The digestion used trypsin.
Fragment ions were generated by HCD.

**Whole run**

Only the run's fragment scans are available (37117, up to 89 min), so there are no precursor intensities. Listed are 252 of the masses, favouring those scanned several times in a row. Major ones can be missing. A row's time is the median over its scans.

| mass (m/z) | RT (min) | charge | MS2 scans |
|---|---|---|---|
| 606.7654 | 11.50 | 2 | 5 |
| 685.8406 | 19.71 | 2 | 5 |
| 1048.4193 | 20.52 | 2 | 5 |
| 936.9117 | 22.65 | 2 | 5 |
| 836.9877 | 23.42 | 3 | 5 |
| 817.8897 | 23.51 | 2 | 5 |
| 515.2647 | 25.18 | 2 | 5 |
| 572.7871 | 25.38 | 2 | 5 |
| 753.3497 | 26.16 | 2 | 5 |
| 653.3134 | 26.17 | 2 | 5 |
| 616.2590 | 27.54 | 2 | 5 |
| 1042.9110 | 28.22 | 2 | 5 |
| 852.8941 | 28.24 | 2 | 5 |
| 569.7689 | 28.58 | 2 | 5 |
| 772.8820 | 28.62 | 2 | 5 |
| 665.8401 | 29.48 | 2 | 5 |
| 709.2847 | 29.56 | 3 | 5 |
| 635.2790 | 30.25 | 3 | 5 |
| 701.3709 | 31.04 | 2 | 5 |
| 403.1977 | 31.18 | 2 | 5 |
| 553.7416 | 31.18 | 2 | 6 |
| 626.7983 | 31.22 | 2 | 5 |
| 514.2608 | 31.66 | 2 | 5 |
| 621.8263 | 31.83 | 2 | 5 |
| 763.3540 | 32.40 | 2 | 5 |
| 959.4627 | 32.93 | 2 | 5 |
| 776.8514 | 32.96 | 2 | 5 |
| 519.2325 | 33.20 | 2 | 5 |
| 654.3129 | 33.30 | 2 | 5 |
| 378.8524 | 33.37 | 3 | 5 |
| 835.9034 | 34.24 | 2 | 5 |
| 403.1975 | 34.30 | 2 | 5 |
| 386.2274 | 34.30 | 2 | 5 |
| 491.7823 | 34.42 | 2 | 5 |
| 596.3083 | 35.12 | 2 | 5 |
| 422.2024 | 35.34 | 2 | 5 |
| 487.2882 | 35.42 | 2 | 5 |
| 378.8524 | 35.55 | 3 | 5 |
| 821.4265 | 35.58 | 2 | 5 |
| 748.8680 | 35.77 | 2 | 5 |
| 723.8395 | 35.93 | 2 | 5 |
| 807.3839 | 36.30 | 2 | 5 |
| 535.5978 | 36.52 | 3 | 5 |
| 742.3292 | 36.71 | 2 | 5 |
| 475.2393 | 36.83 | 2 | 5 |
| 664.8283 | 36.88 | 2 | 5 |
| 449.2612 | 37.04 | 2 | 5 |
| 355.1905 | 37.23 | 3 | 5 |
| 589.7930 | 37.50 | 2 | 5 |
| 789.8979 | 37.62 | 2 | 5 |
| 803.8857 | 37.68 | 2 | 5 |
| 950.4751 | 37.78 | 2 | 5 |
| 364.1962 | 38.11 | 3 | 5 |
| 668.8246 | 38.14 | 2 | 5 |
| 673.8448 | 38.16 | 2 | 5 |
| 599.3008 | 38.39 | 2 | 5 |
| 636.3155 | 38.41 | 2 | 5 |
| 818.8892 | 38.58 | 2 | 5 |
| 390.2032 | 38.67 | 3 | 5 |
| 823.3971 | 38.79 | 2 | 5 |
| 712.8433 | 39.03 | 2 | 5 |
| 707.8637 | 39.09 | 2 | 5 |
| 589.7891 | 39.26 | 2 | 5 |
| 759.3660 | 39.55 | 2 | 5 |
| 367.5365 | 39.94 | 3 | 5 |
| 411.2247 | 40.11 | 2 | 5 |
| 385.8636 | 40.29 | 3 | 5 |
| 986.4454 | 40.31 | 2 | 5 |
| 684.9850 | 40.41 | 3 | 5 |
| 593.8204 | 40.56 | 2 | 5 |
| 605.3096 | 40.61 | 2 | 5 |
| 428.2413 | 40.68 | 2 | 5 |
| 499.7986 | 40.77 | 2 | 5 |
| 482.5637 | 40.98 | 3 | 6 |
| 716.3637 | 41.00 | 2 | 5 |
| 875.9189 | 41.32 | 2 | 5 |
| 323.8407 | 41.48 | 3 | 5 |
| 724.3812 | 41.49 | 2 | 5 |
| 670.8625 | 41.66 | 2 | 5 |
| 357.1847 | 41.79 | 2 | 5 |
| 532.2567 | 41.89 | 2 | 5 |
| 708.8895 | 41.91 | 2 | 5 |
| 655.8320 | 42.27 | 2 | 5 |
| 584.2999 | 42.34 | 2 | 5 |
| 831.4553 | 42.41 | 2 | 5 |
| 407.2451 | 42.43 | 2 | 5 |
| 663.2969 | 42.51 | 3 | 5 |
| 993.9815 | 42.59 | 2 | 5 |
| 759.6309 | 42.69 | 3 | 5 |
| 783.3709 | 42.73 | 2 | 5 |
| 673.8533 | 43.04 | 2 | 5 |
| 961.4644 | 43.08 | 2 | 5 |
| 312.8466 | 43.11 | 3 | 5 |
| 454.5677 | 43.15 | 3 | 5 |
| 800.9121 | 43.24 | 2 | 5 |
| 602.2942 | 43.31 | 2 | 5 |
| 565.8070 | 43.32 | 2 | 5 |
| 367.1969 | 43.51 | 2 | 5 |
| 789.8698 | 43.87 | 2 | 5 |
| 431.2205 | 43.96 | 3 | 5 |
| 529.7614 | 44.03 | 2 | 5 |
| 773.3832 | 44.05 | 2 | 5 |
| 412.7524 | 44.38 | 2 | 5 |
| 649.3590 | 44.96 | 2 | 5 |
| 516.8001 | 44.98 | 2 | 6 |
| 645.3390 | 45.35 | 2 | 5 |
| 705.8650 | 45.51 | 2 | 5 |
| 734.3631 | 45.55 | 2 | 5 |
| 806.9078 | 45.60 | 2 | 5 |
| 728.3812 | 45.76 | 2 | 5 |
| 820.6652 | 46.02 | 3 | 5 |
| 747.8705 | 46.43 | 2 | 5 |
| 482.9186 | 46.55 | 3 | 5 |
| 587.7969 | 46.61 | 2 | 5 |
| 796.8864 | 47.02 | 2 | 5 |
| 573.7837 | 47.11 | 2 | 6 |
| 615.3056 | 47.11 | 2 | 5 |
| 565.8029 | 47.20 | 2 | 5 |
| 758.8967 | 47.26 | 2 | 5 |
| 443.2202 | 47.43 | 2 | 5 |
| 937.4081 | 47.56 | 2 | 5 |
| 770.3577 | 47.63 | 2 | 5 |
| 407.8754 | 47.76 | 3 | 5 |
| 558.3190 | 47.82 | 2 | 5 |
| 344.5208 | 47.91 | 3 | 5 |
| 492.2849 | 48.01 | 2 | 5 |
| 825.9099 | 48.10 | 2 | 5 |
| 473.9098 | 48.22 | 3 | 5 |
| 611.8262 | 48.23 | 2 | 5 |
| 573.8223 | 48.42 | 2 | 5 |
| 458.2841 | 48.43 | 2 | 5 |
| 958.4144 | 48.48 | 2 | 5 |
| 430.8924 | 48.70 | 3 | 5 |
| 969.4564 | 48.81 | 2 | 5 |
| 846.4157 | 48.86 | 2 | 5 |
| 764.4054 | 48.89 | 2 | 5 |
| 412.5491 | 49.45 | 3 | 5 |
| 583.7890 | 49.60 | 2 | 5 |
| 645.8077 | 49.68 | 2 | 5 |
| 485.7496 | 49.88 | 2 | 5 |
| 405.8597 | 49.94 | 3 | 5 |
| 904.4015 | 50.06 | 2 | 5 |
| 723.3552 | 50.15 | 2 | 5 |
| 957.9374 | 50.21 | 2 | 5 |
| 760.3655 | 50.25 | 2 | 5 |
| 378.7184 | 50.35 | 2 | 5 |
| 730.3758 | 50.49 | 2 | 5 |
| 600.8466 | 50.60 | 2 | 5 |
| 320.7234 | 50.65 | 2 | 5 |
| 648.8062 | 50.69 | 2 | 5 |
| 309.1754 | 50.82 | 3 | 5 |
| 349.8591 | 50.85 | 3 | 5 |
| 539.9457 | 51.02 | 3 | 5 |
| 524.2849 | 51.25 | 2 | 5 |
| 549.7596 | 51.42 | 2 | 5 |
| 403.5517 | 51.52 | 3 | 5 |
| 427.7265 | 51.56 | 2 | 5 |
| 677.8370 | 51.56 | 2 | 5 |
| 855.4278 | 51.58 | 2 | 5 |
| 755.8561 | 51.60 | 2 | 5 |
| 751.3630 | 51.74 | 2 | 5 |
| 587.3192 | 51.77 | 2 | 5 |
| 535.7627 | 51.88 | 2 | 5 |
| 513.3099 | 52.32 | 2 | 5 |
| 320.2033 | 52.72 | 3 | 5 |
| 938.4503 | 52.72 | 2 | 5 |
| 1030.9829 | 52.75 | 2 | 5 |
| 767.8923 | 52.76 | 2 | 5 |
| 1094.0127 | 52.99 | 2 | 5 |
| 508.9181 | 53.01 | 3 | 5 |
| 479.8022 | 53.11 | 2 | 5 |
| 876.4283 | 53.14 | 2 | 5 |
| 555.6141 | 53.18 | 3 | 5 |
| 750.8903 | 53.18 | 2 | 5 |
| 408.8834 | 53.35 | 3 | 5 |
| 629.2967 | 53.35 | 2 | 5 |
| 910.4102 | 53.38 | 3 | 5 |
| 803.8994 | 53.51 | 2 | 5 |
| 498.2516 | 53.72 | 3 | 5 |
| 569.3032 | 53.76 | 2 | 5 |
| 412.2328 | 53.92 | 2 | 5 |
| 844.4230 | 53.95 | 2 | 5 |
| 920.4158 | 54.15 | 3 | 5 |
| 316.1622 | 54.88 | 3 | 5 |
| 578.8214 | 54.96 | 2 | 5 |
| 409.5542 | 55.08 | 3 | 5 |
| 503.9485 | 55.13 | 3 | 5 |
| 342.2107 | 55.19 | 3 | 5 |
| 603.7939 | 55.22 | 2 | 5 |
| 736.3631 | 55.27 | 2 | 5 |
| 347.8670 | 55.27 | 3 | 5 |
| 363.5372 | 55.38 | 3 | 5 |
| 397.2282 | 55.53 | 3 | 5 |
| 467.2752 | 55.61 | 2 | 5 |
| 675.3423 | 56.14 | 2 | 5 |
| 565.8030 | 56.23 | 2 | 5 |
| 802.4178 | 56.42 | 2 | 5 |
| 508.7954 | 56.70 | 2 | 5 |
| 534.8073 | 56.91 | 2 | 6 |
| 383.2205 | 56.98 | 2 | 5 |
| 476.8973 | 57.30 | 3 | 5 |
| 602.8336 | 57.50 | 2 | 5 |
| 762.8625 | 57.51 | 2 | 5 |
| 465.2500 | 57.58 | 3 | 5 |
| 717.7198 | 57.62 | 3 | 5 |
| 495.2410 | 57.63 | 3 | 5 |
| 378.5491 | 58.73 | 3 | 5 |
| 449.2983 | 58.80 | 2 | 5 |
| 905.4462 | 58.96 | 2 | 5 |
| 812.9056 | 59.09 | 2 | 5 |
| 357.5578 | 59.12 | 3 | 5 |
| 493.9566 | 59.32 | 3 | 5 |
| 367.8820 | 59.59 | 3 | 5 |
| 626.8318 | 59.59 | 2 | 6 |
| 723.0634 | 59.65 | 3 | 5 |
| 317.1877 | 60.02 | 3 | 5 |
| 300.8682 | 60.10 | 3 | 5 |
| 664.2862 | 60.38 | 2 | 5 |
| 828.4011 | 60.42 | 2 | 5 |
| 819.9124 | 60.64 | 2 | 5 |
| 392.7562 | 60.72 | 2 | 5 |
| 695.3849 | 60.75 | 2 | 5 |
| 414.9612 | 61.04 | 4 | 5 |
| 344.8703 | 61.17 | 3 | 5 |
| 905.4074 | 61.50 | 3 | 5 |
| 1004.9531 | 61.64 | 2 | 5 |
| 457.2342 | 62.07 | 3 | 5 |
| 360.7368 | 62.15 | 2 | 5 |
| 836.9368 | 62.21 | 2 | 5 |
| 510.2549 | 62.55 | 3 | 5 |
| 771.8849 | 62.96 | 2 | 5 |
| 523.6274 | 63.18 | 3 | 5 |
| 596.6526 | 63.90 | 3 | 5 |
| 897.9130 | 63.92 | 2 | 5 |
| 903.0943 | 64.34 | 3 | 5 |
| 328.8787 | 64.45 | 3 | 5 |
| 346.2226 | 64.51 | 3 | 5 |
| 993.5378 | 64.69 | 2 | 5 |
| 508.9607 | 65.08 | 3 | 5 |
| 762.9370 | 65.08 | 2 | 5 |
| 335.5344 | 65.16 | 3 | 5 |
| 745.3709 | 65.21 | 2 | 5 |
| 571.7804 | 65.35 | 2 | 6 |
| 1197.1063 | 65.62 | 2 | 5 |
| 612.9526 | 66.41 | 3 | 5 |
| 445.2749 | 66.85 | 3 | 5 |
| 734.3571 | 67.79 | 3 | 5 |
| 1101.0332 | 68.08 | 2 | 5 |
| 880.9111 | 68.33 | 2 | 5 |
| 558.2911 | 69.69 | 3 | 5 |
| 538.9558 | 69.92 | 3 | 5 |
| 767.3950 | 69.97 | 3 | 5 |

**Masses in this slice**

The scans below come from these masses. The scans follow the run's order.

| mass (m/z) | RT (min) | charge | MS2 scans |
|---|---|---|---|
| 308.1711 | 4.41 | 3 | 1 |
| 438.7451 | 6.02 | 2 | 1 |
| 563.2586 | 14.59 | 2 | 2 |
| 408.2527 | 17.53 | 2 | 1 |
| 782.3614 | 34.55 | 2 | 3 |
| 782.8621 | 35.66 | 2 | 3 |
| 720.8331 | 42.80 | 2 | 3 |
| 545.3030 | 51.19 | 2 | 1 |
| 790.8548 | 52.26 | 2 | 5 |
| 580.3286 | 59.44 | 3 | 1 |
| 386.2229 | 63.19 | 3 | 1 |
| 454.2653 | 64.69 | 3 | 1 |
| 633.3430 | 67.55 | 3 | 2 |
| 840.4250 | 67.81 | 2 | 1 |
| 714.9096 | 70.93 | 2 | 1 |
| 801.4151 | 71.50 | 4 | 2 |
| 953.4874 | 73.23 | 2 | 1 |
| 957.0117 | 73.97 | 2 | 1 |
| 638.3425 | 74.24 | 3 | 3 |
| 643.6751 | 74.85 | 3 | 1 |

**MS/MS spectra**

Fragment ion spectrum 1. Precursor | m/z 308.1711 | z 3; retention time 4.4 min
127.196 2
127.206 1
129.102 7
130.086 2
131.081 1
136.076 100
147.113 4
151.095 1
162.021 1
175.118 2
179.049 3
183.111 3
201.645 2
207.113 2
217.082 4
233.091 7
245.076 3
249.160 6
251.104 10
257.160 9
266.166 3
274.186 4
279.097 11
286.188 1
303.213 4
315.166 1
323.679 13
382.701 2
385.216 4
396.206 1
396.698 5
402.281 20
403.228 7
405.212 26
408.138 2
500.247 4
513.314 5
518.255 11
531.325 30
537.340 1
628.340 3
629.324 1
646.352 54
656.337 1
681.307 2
Ions assigned:
y1 +K: 147.113
y2 +R: 303.213
y3 +V: 402.281
y3^2: 201.645
y4 +E: 531.325
y4^2: 266.166
y5 +D: 646.352
y5^2: 323.679
y6^2 +Y: 405.212
y1-18: 129.102
y1-17: 130.086
y2-17: 286.188
y4-18: 513.314
y4-18^2: 257.160
y5-18: 628.340
y5-17: 629.324
y5-17^2: 315.166
y6-18^2: 396.206
y6-17^2: 396.698
a2: 249.160
internal-DE-28: 217.082
internal-DE: 245.076
internal-YD-28: 251.104
internal-YD: 279.097
internal-YDE: 408.138
internal-DEVR: 500.247
immonium Y: 136.076
Putative peptide: IYDEVRK
Assignment confidence: very strong, 99%

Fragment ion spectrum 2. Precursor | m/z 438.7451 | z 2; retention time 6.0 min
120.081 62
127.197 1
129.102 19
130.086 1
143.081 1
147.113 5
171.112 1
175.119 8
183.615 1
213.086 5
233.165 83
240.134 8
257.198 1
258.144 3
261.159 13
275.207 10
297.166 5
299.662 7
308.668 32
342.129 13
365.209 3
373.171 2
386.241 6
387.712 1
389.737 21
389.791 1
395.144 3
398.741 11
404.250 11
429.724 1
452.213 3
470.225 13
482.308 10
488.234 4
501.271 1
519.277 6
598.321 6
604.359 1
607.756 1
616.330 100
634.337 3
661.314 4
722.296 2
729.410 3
Ions assigned:
y1 +K: 147.113
y2 +K: 275.207
y3 +E: 404.250
y4 +D: 519.277
y5 +P: 616.330
y5^2: 308.668
y6 +L: 729.410
y6^2: 365.209
b2 +FL: 261.159
y1-18: 129.102
y1-17: 130.086
y2-18: 257.198
y3-18: 386.241
y4-18: 501.271
y5-18: 598.321
y5-18^2: 299.662
a2: 233.165
internal-PD: 213.086
internal-EK-18: 240.134
internal-EK: 258.144
internal-PDE: 342.129
internal-DEK: 373.171
internal-PDEK: 470.225
immonium F: 120.081
Putative peptide: FLPDEKK
Assignment confidence: strong, 95%

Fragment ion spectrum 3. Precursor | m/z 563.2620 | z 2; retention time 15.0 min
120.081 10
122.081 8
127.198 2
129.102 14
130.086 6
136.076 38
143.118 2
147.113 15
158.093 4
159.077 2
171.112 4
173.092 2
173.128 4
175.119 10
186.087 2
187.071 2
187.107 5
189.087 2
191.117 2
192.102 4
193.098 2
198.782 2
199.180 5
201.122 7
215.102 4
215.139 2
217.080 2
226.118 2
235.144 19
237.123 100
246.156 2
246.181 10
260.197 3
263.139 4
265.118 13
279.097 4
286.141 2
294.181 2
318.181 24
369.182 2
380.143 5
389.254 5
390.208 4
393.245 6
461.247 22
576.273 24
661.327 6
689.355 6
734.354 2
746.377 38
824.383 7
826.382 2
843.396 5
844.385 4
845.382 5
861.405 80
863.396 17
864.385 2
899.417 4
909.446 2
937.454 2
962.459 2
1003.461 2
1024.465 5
Ions assigned:
y1 +R: 175.119
y3 +TN: 390.208
y4 +A: 461.247
y5 +D: 576.273
y6 +L: 689.355
y7 +G: 746.377
y8 +D: 861.405
y9 +Y: 1024.465
b2 +TY: 265.118
b3 +D: 380.143
y1-17: 158.093
y8-18: 843.396
y8-17: 844.385
a2: 237.123
internal-GL-28: 143.118
internal-DA-28: 159.077
internal-GL: 171.112
internal-AT: 173.092
internal-DA: 187.071
internal-YD: 279.097
internal-DGL: 286.141
immonium Y: 136.076
Putative peptide: TYDGLDATNR
Assignment confidence: very strong, 99%

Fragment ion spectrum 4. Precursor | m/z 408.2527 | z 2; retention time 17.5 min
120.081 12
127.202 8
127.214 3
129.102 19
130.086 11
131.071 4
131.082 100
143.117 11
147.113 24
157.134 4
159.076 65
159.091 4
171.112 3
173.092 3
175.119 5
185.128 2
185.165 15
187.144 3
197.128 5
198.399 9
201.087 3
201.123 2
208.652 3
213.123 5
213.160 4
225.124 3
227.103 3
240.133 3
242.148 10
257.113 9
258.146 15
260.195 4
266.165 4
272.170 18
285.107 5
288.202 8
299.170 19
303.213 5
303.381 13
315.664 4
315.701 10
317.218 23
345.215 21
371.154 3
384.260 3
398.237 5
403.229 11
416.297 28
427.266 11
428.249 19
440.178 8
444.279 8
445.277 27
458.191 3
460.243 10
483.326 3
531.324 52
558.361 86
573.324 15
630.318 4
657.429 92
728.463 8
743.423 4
Ions assigned:
y1 +K: 147.113
y2 +L: 260.195
y3 +G: 317.218
y4 +Q: 445.277
y5 +L: 558.361
y6 +V: 657.429
y7 +A: 728.463
b2 +SA: 159.076
b3 +V: 258.146
y1-18: 129.102
y1-17: 130.086
y4-18: 427.266
y4-17: 428.249
b3-18: 240.133
a2: 131.082
internal-AV-28: 143.117
internal-AV: 171.112
internal-VL-28: 185.165
internal-VL: 213.160
internal-LQ: 242.148
internal-LQG: 299.170
internal-VLQG: 398.237
Putative peptide: SAVLQGLK
Assignment confidence: very strong, 99%

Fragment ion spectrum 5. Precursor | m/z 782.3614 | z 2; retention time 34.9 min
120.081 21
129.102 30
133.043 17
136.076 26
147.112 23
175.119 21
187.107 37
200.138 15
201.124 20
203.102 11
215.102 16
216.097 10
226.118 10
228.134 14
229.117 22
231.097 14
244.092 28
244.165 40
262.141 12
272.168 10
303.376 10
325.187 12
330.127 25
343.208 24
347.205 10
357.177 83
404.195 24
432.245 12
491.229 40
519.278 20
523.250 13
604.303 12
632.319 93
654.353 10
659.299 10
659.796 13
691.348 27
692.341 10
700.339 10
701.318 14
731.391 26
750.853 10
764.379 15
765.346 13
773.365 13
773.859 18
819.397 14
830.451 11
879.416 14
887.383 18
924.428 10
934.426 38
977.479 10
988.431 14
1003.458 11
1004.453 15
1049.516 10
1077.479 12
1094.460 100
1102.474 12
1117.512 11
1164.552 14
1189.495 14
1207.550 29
Ions assigned:
y1 +R: 175.119
y3 +PA: 343.208
y7: 701.318
y9 +GE: 887.383
y10 +T: 988.431
y11 +N: 1102.474
y12 +S: 1189.495
b3 +LGG: 228.134
a3: 200.138
immonium F: 120.081
Putative peptide: LGGFSNTGEGGEDPAR
Assignment confidence: strong, 90%

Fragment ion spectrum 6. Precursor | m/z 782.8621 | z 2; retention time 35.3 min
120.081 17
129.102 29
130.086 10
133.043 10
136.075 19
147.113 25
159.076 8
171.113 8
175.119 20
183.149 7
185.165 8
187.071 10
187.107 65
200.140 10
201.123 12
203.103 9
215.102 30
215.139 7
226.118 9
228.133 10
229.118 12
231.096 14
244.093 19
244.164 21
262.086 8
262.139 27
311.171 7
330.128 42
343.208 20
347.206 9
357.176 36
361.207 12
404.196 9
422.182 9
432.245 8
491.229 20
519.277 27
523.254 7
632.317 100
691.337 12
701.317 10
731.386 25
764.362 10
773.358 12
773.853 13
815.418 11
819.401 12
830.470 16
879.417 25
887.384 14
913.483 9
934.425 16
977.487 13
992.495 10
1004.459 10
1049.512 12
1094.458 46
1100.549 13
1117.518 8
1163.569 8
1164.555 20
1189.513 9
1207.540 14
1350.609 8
Ions assigned:
y1 +R: 175.119
y3 +PA: 343.208
y7: 701.317
y9 +GE: 887.384
y12 +SNT: 1189.513
b2 +LG: 171.113
b3 +G: 228.133
a3: 200.140
prec-18^2: 773.358
prec-17^2: 773.853
immonium F: 120.081
Putative peptide: LGGFSNTGEGGEDPAR with an M+1 precursor
Assignment confidence: moderate, 75%

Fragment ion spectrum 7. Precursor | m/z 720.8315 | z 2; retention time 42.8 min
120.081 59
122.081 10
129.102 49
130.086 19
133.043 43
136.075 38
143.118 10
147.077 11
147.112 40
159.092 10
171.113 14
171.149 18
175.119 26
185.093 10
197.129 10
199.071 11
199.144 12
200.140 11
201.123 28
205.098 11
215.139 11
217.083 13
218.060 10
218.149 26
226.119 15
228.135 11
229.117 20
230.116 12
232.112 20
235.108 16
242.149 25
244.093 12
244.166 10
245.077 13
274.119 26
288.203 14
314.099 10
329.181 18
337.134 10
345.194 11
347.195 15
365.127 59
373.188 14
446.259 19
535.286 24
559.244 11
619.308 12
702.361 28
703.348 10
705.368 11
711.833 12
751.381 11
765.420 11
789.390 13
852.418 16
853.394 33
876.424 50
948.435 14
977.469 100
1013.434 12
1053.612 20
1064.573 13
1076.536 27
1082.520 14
Ions assigned:
y1 +K: 147.112
y2 +A: 218.149
y3 +E: 347.195
y4 +V: 446.259
y8: 876.424
y9 +T: 977.469
y10 +V: 1076.536
b2 +FG: 205.098
b3 +C(+57.02): 365.127
y1-18: 129.102
y1-17: 130.086
y2-18: 200.140
y2-17: 201.123
y3-18: 329.181
a3: 337.134
prec-18^2: 711.833
immonium F: 120.081
immonium C(cam): 133.043
Putative peptide: FGC(+57.02)VTGNC(+57.02)VVEAK
Assignment confidence: very strong, 99%

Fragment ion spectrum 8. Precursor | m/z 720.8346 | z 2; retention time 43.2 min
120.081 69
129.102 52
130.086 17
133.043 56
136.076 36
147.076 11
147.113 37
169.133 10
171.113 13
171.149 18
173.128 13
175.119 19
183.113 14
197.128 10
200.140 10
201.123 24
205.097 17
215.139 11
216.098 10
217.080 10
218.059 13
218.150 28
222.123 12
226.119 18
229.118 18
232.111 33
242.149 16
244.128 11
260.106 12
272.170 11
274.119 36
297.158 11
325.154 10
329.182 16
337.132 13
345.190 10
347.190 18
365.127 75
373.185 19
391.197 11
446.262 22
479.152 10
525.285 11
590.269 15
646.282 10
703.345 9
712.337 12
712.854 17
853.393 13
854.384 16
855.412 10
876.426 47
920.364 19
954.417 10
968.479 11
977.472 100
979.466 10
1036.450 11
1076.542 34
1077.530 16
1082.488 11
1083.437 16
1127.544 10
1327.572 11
The same precursor as scan 7 and at about the same time. Recurring here: scan 7's b3, y1, y2, y3, y4, y8, y9 and y10.
Ions assigned:
y1 +K: 147.113
y2 +A: 218.150
y3 +E: 347.190
y4 +V: 446.262
y8: 876.426
y9 +T: 977.472
y10 +V: 1076.542
b2 +FG: 205.097
b3 +C(+57.02): 365.127
y1-18: 129.102
y1-17: 130.086
y2-18: 200.140
y2-17: 201.123
y3-18: 329.182
a3: 337.132
immonium F: 120.081
immonium C(cam): 133.043
Putative peptide: FGC(+57.02)VTGNC(+57.02)VVEAK
Assignment confidence: very strong, 99%

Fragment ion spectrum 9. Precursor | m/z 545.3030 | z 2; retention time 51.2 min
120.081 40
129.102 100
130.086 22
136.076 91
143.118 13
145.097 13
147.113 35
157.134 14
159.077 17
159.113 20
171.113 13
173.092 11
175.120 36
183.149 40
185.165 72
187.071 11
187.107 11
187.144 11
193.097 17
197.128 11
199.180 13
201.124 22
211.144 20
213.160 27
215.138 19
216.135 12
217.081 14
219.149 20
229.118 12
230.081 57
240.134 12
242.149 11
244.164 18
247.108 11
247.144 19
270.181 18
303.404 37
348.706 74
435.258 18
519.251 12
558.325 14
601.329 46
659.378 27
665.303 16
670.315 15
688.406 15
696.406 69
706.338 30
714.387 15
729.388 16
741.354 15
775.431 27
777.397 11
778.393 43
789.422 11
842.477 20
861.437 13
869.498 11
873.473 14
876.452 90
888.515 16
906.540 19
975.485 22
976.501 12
Ions assigned:
y1 +R: 175.120
y6: 706.338
y8 +GL: 876.452
b2 +VL: 213.160
b3 +G: 270.181
a2: 185.165
Putative peptide: VLGLSEEVSR with an M+1 precursor
Assignment confidence: weak, 40%

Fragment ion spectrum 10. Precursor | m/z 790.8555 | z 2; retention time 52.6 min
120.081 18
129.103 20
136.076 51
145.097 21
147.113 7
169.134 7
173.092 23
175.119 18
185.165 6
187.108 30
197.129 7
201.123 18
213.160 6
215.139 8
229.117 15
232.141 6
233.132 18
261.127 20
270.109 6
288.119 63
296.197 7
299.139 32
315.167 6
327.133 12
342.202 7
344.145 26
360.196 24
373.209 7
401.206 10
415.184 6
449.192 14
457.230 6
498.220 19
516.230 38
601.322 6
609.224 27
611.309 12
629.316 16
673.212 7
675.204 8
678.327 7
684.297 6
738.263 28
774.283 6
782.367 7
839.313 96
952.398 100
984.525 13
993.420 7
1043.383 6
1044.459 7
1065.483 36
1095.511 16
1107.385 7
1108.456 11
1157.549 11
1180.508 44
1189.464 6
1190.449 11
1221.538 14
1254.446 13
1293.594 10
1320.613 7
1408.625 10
Ions assigned:
y1 +R: 175.119
y2 +G: 232.141
y4 +GC(+57.02): 449.192
y5 +C(+57.02): 609.224
y6 +E: 738.263
y7 +T: 839.313
y8 +I: 952.398
y9 +I: 1065.483
y10 +D: 1180.508
y11 +L: 1293.594
y12 +D: 1408.625
b2 +TA: 173.092
b3 +D: 288.119
b4 +L: 401.206
b5 +D: 516.230
b6 +I: 629.316
b3-18: 270.109
b5-18: 498.220
b6-18: 611.309
a2: 145.097
a4: 373.209
a6: 601.322
internal-IT-18: 197.129
internal-DL-28: 201.123
internal-IT: 215.139
internal-DL: 229.117
internal-LDI: 342.202
internal-DLD: 344.145
internal-ADLD: 415.184
internal-DLDI: 457.230
Putative peptide: TADLDIITEC(+57.02)GC(+57.02)GR
Assignment confidence: very strong, 99%

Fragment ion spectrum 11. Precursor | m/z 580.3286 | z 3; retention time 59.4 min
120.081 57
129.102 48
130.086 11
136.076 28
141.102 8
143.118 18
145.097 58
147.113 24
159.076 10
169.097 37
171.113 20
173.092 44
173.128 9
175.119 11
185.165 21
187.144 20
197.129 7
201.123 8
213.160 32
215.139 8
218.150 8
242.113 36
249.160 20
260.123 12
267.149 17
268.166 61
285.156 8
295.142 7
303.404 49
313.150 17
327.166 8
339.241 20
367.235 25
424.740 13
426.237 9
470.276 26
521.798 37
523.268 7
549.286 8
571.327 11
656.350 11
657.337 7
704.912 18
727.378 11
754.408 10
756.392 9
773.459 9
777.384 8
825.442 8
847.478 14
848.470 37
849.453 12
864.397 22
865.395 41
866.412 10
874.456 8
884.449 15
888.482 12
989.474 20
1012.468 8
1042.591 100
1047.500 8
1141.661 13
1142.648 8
Ions assigned:
y1 +K: 147.113
y2 +A: 218.150
y3^2 +A: 145.097
y11: 1042.591
y11^2: 521.798
y12 +V: 1141.661
y15^2 +PAV: 704.912
b2 +TA: 173.092
b3 +S: 260.123
y1-18: 129.102
y1-17: 130.086
y2-17: 201.123
b3-18: 242.113
b4-18: 313.150
internal-PAV: 268.166
internal-ASAP: 327.166
internal-PAVV: 367.235
Putative peptide: TASAPAVVPSGDKIGVAAK
Assignment confidence: strong, 90%

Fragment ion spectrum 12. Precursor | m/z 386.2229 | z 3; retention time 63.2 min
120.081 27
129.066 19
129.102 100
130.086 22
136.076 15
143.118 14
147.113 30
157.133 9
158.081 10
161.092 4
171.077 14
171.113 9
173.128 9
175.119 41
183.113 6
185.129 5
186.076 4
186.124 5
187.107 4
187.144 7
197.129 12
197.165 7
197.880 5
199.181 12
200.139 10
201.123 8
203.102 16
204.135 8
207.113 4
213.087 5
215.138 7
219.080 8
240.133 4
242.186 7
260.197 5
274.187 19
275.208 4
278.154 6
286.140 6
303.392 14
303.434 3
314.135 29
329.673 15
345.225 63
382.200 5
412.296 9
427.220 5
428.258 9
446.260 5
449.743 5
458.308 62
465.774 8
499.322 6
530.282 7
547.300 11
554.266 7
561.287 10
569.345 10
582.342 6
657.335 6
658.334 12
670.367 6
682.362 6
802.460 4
Ions assigned:
y1 +K: 147.113
y2 +G: 204.135
y4 +EL: 446.260
y5 +D: 561.287
y6 +P: 658.334
y6^2: 329.673
b2 +KL: 242.186
b4 +GI: 412.296
b5 +S: 499.322
y1-18: 129.102
y1-17: 130.086
y2-18: 186.124
y2-17: 187.107
Putative peptide: KLGISPDELGK
Assignment confidence: very strong, 99%

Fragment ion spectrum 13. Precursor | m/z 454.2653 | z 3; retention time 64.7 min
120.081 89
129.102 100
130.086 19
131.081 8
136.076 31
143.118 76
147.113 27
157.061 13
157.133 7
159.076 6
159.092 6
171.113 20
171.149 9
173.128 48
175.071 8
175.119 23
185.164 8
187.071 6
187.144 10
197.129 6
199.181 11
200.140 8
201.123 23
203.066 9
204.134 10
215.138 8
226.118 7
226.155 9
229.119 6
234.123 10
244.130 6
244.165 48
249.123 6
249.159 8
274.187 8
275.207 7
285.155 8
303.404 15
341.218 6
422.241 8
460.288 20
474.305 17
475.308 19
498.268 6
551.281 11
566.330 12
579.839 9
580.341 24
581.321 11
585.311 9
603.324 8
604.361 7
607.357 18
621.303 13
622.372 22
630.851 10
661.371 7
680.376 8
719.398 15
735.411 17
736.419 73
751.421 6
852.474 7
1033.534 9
Ions assigned:
y1 +K: 147.113
y2 +G: 204.134
y4 +AF: 422.241
y5 +E: 551.281
y7 +AL: 735.411
y11: 1033.534
y12^2 +K: 581.321
y13^2 +V: 630.851
y1-18: 129.102
y1-17: 130.086
b7-18: 607.357
a2: 171.149
immonium F: 120.081
y7+i: 736.419
Putative peptide: VVKPGSGALEAFGK with an M+1 precursor
Assignment confidence: strong, 90%

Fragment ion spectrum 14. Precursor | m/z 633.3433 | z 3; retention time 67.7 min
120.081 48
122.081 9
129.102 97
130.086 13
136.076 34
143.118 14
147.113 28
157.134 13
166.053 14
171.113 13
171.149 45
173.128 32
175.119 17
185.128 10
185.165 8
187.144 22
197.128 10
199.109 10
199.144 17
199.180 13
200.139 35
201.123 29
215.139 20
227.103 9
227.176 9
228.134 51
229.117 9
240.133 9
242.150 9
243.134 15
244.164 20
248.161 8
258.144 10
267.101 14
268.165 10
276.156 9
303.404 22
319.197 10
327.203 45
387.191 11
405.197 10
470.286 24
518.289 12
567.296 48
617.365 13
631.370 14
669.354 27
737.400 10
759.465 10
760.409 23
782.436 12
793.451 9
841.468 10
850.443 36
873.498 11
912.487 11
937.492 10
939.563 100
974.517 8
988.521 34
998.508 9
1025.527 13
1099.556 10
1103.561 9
Ions assigned:
y1 +K: 147.113
y2 +E: 276.156
y3 +E: 405.197
y4 +I: 518.289
y5 +L: 631.370
y6 +E: 760.409
y7 +I: 873.498
y8 +D: 988.521
b2 +SL: 201.123
b6: 669.354
b7 +L: 782.436
b9 +QD: 1025.527
y1-18: 129.102
y1-17: 130.086
y2-18: 258.144
y3-18: 387.191
y9-17: 1099.556
a2: 173.128
Putative peptide: SLKPENLQDIELIEEK
Assignment confidence: very strong, 99%

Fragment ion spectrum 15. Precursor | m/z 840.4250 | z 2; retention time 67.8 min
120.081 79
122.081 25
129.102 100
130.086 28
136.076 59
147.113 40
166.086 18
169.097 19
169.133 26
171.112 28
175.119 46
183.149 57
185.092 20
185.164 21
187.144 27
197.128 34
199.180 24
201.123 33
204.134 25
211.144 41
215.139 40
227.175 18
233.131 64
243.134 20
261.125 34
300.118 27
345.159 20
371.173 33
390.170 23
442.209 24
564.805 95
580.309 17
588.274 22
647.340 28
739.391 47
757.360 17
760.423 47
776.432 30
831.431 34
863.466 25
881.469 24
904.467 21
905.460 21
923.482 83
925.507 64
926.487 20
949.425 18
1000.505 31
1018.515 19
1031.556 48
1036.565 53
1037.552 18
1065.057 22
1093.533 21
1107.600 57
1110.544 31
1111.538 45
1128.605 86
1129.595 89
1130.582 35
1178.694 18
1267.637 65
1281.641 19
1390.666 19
Ions assigned:
y1 +K: 147.113
y2 +G: 204.134
y6: 647.340
y7 +I: 760.423
y8 +Y: 923.482
y9 +L: 1036.565
y10 +A: 1107.600
y11 +C(+57.02): 1267.637
y13^2 +PL: 739.391
b3 +SDP: 300.118
b7: 757.360
y1-18: 129.102
y1-17: 130.086
y8-18: 905.460
internal-LC(+57.02)A: 345.159
internal-PLC(+57.02): 371.173
internal-PLC(+57.02)A: 442.209
immonium Y: 136.076
Putative peptide: SDPLC(+57.02)ALYIQDSLGK
Assignment confidence: strong, 90%

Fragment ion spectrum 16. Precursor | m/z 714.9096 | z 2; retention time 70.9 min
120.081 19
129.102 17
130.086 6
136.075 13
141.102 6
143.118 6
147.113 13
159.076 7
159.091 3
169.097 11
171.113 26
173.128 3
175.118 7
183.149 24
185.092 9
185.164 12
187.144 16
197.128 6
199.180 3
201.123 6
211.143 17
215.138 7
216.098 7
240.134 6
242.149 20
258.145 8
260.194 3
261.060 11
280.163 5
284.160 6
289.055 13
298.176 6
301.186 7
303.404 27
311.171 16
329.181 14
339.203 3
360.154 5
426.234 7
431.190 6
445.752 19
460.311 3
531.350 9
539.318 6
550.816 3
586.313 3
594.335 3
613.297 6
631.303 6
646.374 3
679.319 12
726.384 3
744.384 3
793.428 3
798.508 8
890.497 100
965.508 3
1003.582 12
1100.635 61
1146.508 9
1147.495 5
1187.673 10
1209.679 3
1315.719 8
Ions assigned:
y1 +K: 147.113
y2 +L: 260.194
y4 +SI: 460.311
y5 +A: 531.350
y6 +D: 646.374
y8 +PF: 890.497
y8^2: 445.752
y9 +L: 1003.582
y10 +P: 1100.635
y10^2: 550.816
y11 +S: 1187.673
y11^2: 594.335
y13 +GA: 1315.719
b2 +IG: 171.113
b3 +A: 242.149
b4 +S: 329.181
b5 +P: 426.234
b6 +L: 539.318
y1-18: 129.102
y1-17: 130.086
b4-18: 311.171
a2: 143.118
a4: 301.186
internal-AS: 159.076
internal-SI-28: 173.128
internal-PL-28: 183.149
internal-SP: 185.092
internal-SI: 201.123
internal-PL: 211.143
internal-GAS: 216.098
internal-SPL-18: 280.163
internal-SPL: 298.176
internal-PFD: 360.154
internal-PFDA: 431.190
immonium F: 120.081
Putative peptide: IGASPLPFDASILK
Assignment confidence: very strong, 99%

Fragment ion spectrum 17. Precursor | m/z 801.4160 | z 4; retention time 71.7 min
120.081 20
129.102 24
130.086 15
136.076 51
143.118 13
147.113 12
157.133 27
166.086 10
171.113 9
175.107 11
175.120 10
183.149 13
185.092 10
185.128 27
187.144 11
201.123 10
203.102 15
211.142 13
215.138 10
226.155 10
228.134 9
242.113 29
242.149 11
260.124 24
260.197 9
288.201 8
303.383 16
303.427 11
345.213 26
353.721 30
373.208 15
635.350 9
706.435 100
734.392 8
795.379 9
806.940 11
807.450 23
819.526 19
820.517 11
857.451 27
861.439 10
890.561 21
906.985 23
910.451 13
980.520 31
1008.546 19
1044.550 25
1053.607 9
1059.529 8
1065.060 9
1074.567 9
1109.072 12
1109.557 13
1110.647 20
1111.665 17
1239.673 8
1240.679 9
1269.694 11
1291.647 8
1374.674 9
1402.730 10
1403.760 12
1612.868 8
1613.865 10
Ions assigned:
y1 +K: 147.113
y2 +I: 260.197
y16^2: 910.451
y25^2: 1374.674
b2 +LA: 185.128
b13: 1269.694
b13^2: 635.350
y1-18: 129.102
y1-17: 130.086
a2: 157.133
immonium Y: 136.076
Putative peptide: LAQAAKDVSSALNNCVNYLPGQRDVDEAIK
Assignment confidence: weak, 60%

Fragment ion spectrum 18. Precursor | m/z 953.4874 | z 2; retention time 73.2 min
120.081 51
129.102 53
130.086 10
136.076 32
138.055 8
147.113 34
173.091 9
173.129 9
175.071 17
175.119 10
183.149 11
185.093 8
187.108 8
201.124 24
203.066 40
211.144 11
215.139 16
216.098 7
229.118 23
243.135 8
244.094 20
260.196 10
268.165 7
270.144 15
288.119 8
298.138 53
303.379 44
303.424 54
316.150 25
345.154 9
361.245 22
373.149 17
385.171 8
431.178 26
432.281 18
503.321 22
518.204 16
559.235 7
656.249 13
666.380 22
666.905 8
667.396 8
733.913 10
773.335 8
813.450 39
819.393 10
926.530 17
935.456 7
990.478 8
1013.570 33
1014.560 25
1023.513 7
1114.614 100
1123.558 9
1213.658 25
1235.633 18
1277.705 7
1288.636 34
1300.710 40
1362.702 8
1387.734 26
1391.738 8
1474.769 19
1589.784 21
Ions assigned:
y1 +K: 147.113
y2 +I: 260.196
y3 +T: 361.245
y4 +A: 432.281
y5 +A: 503.321
y6 +Y: 666.380
y7 +F: 813.450
y8 +I: 926.530
y9 +S: 1013.570
y10 +T: 1114.614
y12 +SV: 1300.710
y13 +S: 1387.734
y14 +S: 1474.769
y15 +D: 1589.784
b2 +DS: 203.066
b3 +I: 316.150
b4 +D: 431.178
b5 +S: 518.204
y1-18: 129.102
y1-17: 130.086
b3-18: 298.138
b8-18: 773.335
a2: 175.071
internal-AT: 173.091
internal-SI-28: 173.129
internal-SV: 187.108
internal-SI: 201.124
internal-TI: 215.139
internal-ID: 229.118
immonium F: 120.081
immonium Y: 136.076
Putative peptide: DSIDSSSVTSIFYAATIK with an M+1 precursor
Assignment confidence: very strong, 99%

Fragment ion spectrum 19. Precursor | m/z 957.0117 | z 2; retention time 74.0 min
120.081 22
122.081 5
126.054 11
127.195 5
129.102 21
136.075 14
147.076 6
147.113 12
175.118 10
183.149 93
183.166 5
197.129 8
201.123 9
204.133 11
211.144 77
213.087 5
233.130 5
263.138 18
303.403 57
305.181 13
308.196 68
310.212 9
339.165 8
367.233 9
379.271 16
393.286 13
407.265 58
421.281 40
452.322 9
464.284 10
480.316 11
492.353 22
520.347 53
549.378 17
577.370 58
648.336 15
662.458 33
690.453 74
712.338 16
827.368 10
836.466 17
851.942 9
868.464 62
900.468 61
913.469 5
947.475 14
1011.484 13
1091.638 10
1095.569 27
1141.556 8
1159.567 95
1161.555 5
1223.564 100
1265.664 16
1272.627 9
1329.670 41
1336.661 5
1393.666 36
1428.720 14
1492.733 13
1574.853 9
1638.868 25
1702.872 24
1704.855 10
Ions assigned:
y1 +K: 147.113
y2 +G: 204.133
y3 +T: 305.181
y6 +M(+15.99)M(+15.99)L: 712.338
y7 +D: 827.368
y9 +AL: 1011.484
y11 +PD: 1223.564
y12 +L: 1336.661
y13 +G: 1393.666
y14 +V: 1492.733
y16 +PL: 1702.872
y16^2: 851.942
y17^2 +P: 900.468
b2 +LP: 211.144
b3 +P: 308.196
b4 +L: 421.281
b5 +V: 520.347
b6 +G: 577.370
b7 +L: 690.453
y1-18: 129.102
y6-64: 648.336
y11-64: 1159.567
y13-64: 1329.670
y16-64: 1638.868
y17-64^2: 868.464
a2: 183.149
a4: 393.286
a5: 492.353
a6: 549.378
a7: 662.458
internal-PD: 213.087
internal-PLV: 310.212
internal-PLVG: 367.233
internal-PPLV: 407.265
internal-PPLVG: 464.284
internal-PLVGL: 480.316
Putative peptide: LPPLVGLPDALDM(+15.99)M(+15.99)LTGK
Assignment confidence: very strong, 99%

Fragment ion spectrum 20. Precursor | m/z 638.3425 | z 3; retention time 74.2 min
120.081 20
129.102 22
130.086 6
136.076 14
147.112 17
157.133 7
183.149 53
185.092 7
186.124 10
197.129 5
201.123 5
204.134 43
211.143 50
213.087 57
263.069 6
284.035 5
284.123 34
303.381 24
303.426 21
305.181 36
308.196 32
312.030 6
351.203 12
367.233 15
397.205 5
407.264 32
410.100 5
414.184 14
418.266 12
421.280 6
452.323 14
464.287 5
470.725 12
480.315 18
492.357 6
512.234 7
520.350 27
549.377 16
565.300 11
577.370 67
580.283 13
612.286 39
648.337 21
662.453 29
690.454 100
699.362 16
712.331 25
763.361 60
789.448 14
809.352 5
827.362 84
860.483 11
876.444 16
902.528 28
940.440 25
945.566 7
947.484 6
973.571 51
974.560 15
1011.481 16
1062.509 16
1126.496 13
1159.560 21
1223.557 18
The same neutral mass as scan 19, at another charge and at about the same time. Shared peaks include scan 19's b7, y1, y2, y3, y6, y7, y9 and y11.
Ions assigned:
y1 +K: 147.112
y2 +G: 204.134
y3 +T: 305.181
y4 +L: 418.266
y5 +M(+15.99): 565.300
y6 +M(+15.99): 712.331
y7 +D: 827.362
y7^2: 414.184
y8 +L: 940.440
y8^2: 470.725
y9 +A: 1011.481
y11 +PD: 1223.557
y11^2: 612.286
b2 +LP: 211.143
b3 +P: 308.196
b4 +L: 421.280
b5 +V: 520.350
b6 +G: 577.370
b7 +L: 690.454
b9 +PD: 902.528
b10 +A: 973.571
y1-18: 129.102
y1-17: 130.086
y2-18: 186.124
y4-17^2: 201.123
y6-64: 648.337
y7-64: 763.361
y7-18: 809.352
y8-64: 876.444
y9-64: 947.484
y10-64: 1062.509
y11-64: 1159.560
y11-64^2: 580.283
a2: 183.149
a6: 549.377
a7: 662.453
internal-PD-28: 185.092
internal-PD: 213.087
internal-DM(+15.99): 263.069
internal-PDA: 284.123
internal-PLVG: 367.233
internal-LPDA: 397.205
internal-PPLV: 407.264
internal-PPLVG: 464.287
internal-PLVGL: 480.315
internal-PDALD: 512.234
Putative peptide: LPPLVGLPDALDM(+15.99)M(+15.99)LTGK
Assignment confidence: very strong, 99%

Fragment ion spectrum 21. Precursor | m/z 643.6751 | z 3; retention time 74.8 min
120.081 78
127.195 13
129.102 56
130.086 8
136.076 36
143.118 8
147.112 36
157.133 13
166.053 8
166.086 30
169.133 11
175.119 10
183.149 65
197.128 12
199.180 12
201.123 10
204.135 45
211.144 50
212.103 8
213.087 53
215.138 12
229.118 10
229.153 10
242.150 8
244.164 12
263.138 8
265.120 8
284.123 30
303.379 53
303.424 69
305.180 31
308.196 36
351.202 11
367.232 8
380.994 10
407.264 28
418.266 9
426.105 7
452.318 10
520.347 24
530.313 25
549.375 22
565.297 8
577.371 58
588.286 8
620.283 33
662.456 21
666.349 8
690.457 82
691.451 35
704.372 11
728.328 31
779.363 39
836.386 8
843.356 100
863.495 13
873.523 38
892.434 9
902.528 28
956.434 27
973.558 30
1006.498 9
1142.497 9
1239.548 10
Compared with scan 19, this peptide measures about 15.99 Da heavier. Recurring here: scan 19's b2, b3, b5, b6, b7, y1, y2 and y3. Moved by the same mass: that scan's y6 to 728.328, y7 to 843.356, y11 to 1239.548.
Ions assigned:
y1 +K: 147.112
y2 +G: 204.135
y3 +T: 305.180
y4 +L: 418.266
y5 +M(+15.99): 565.297
y6 +M(+31.99): 728.328
y7 +D: 843.356
y8 +L: 956.434
y10 +DA: 1142.497
y11 +P: 1239.548
y11^2: 620.283
b2 +LP: 211.144
b3 +P: 308.196
b5 +LV: 520.347
b6 +G: 577.371
b7 +L: 690.457
b9 +PD: 902.528
b10 +A: 973.558
y1-18: 129.102
y1-17: 130.086
y4-17^2: 201.123
a2: 183.149
a6: 549.375
a7: 662.456
internal-LT-18: 197.128
internal-PD: 213.087
internal-LT: 215.138
internal-LD: 229.118
internal-PDA: 284.123
internal-PLVG: 367.232
internal-PPLV: 407.264
Putative peptide: LPPLVGLPDALDM(+31.99)M(+15.99)LTGK
Assignment confidence: strong, 90%

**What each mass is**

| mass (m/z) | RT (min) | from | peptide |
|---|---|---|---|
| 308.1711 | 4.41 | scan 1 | IYDEVRK |
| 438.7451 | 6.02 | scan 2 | FLPDEKK |
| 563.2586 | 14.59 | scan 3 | TYDGLDATNR |
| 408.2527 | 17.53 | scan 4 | SAVLQGLK |
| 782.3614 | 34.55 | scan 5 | LGGFSNTGEGGEDPAR |
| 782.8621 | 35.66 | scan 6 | LGGFSNTGEGGEDPAR with an M+1 precursor (uncertain) |
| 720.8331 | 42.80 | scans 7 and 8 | FGC(+57.02)VTGNC(+57.02)VVEAK |
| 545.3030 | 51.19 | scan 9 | VLGLSEEVSR with an M+1 precursor (only a guess) |
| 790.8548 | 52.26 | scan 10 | TADLDIITEC(+57.02)GC(+57.02)GR |
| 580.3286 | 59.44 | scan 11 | TASAPAVVPSGDKIGVAAK |
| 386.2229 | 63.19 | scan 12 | KLGISPDELGK |
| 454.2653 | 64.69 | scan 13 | VVKPGSGALEAFGK with an M+1 precursor |
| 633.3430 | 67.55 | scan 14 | SLKPENLQDIELIEEK |
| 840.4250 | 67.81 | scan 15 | SDPLC(+57.02)ALYIQDSLGK |
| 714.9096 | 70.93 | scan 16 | IGASPLPFDASILK |
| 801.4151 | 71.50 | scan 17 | LAQAAKDVSSALNNCVNYLPGQRDVDEAIK (uncertain) |
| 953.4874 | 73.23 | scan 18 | DSIDSSSVTSIFYAATIK with an M+1 precursor |
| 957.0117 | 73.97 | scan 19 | LPPLVGLPDALDM(+15.99)M(+15.99)LTGK |
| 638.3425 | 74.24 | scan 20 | LPPLVGLPDALDM(+15.99)M(+15.99)LTGK |
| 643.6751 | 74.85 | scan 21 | LPPLVGLPDALDM(+31.99)M(+15.99)LTGK |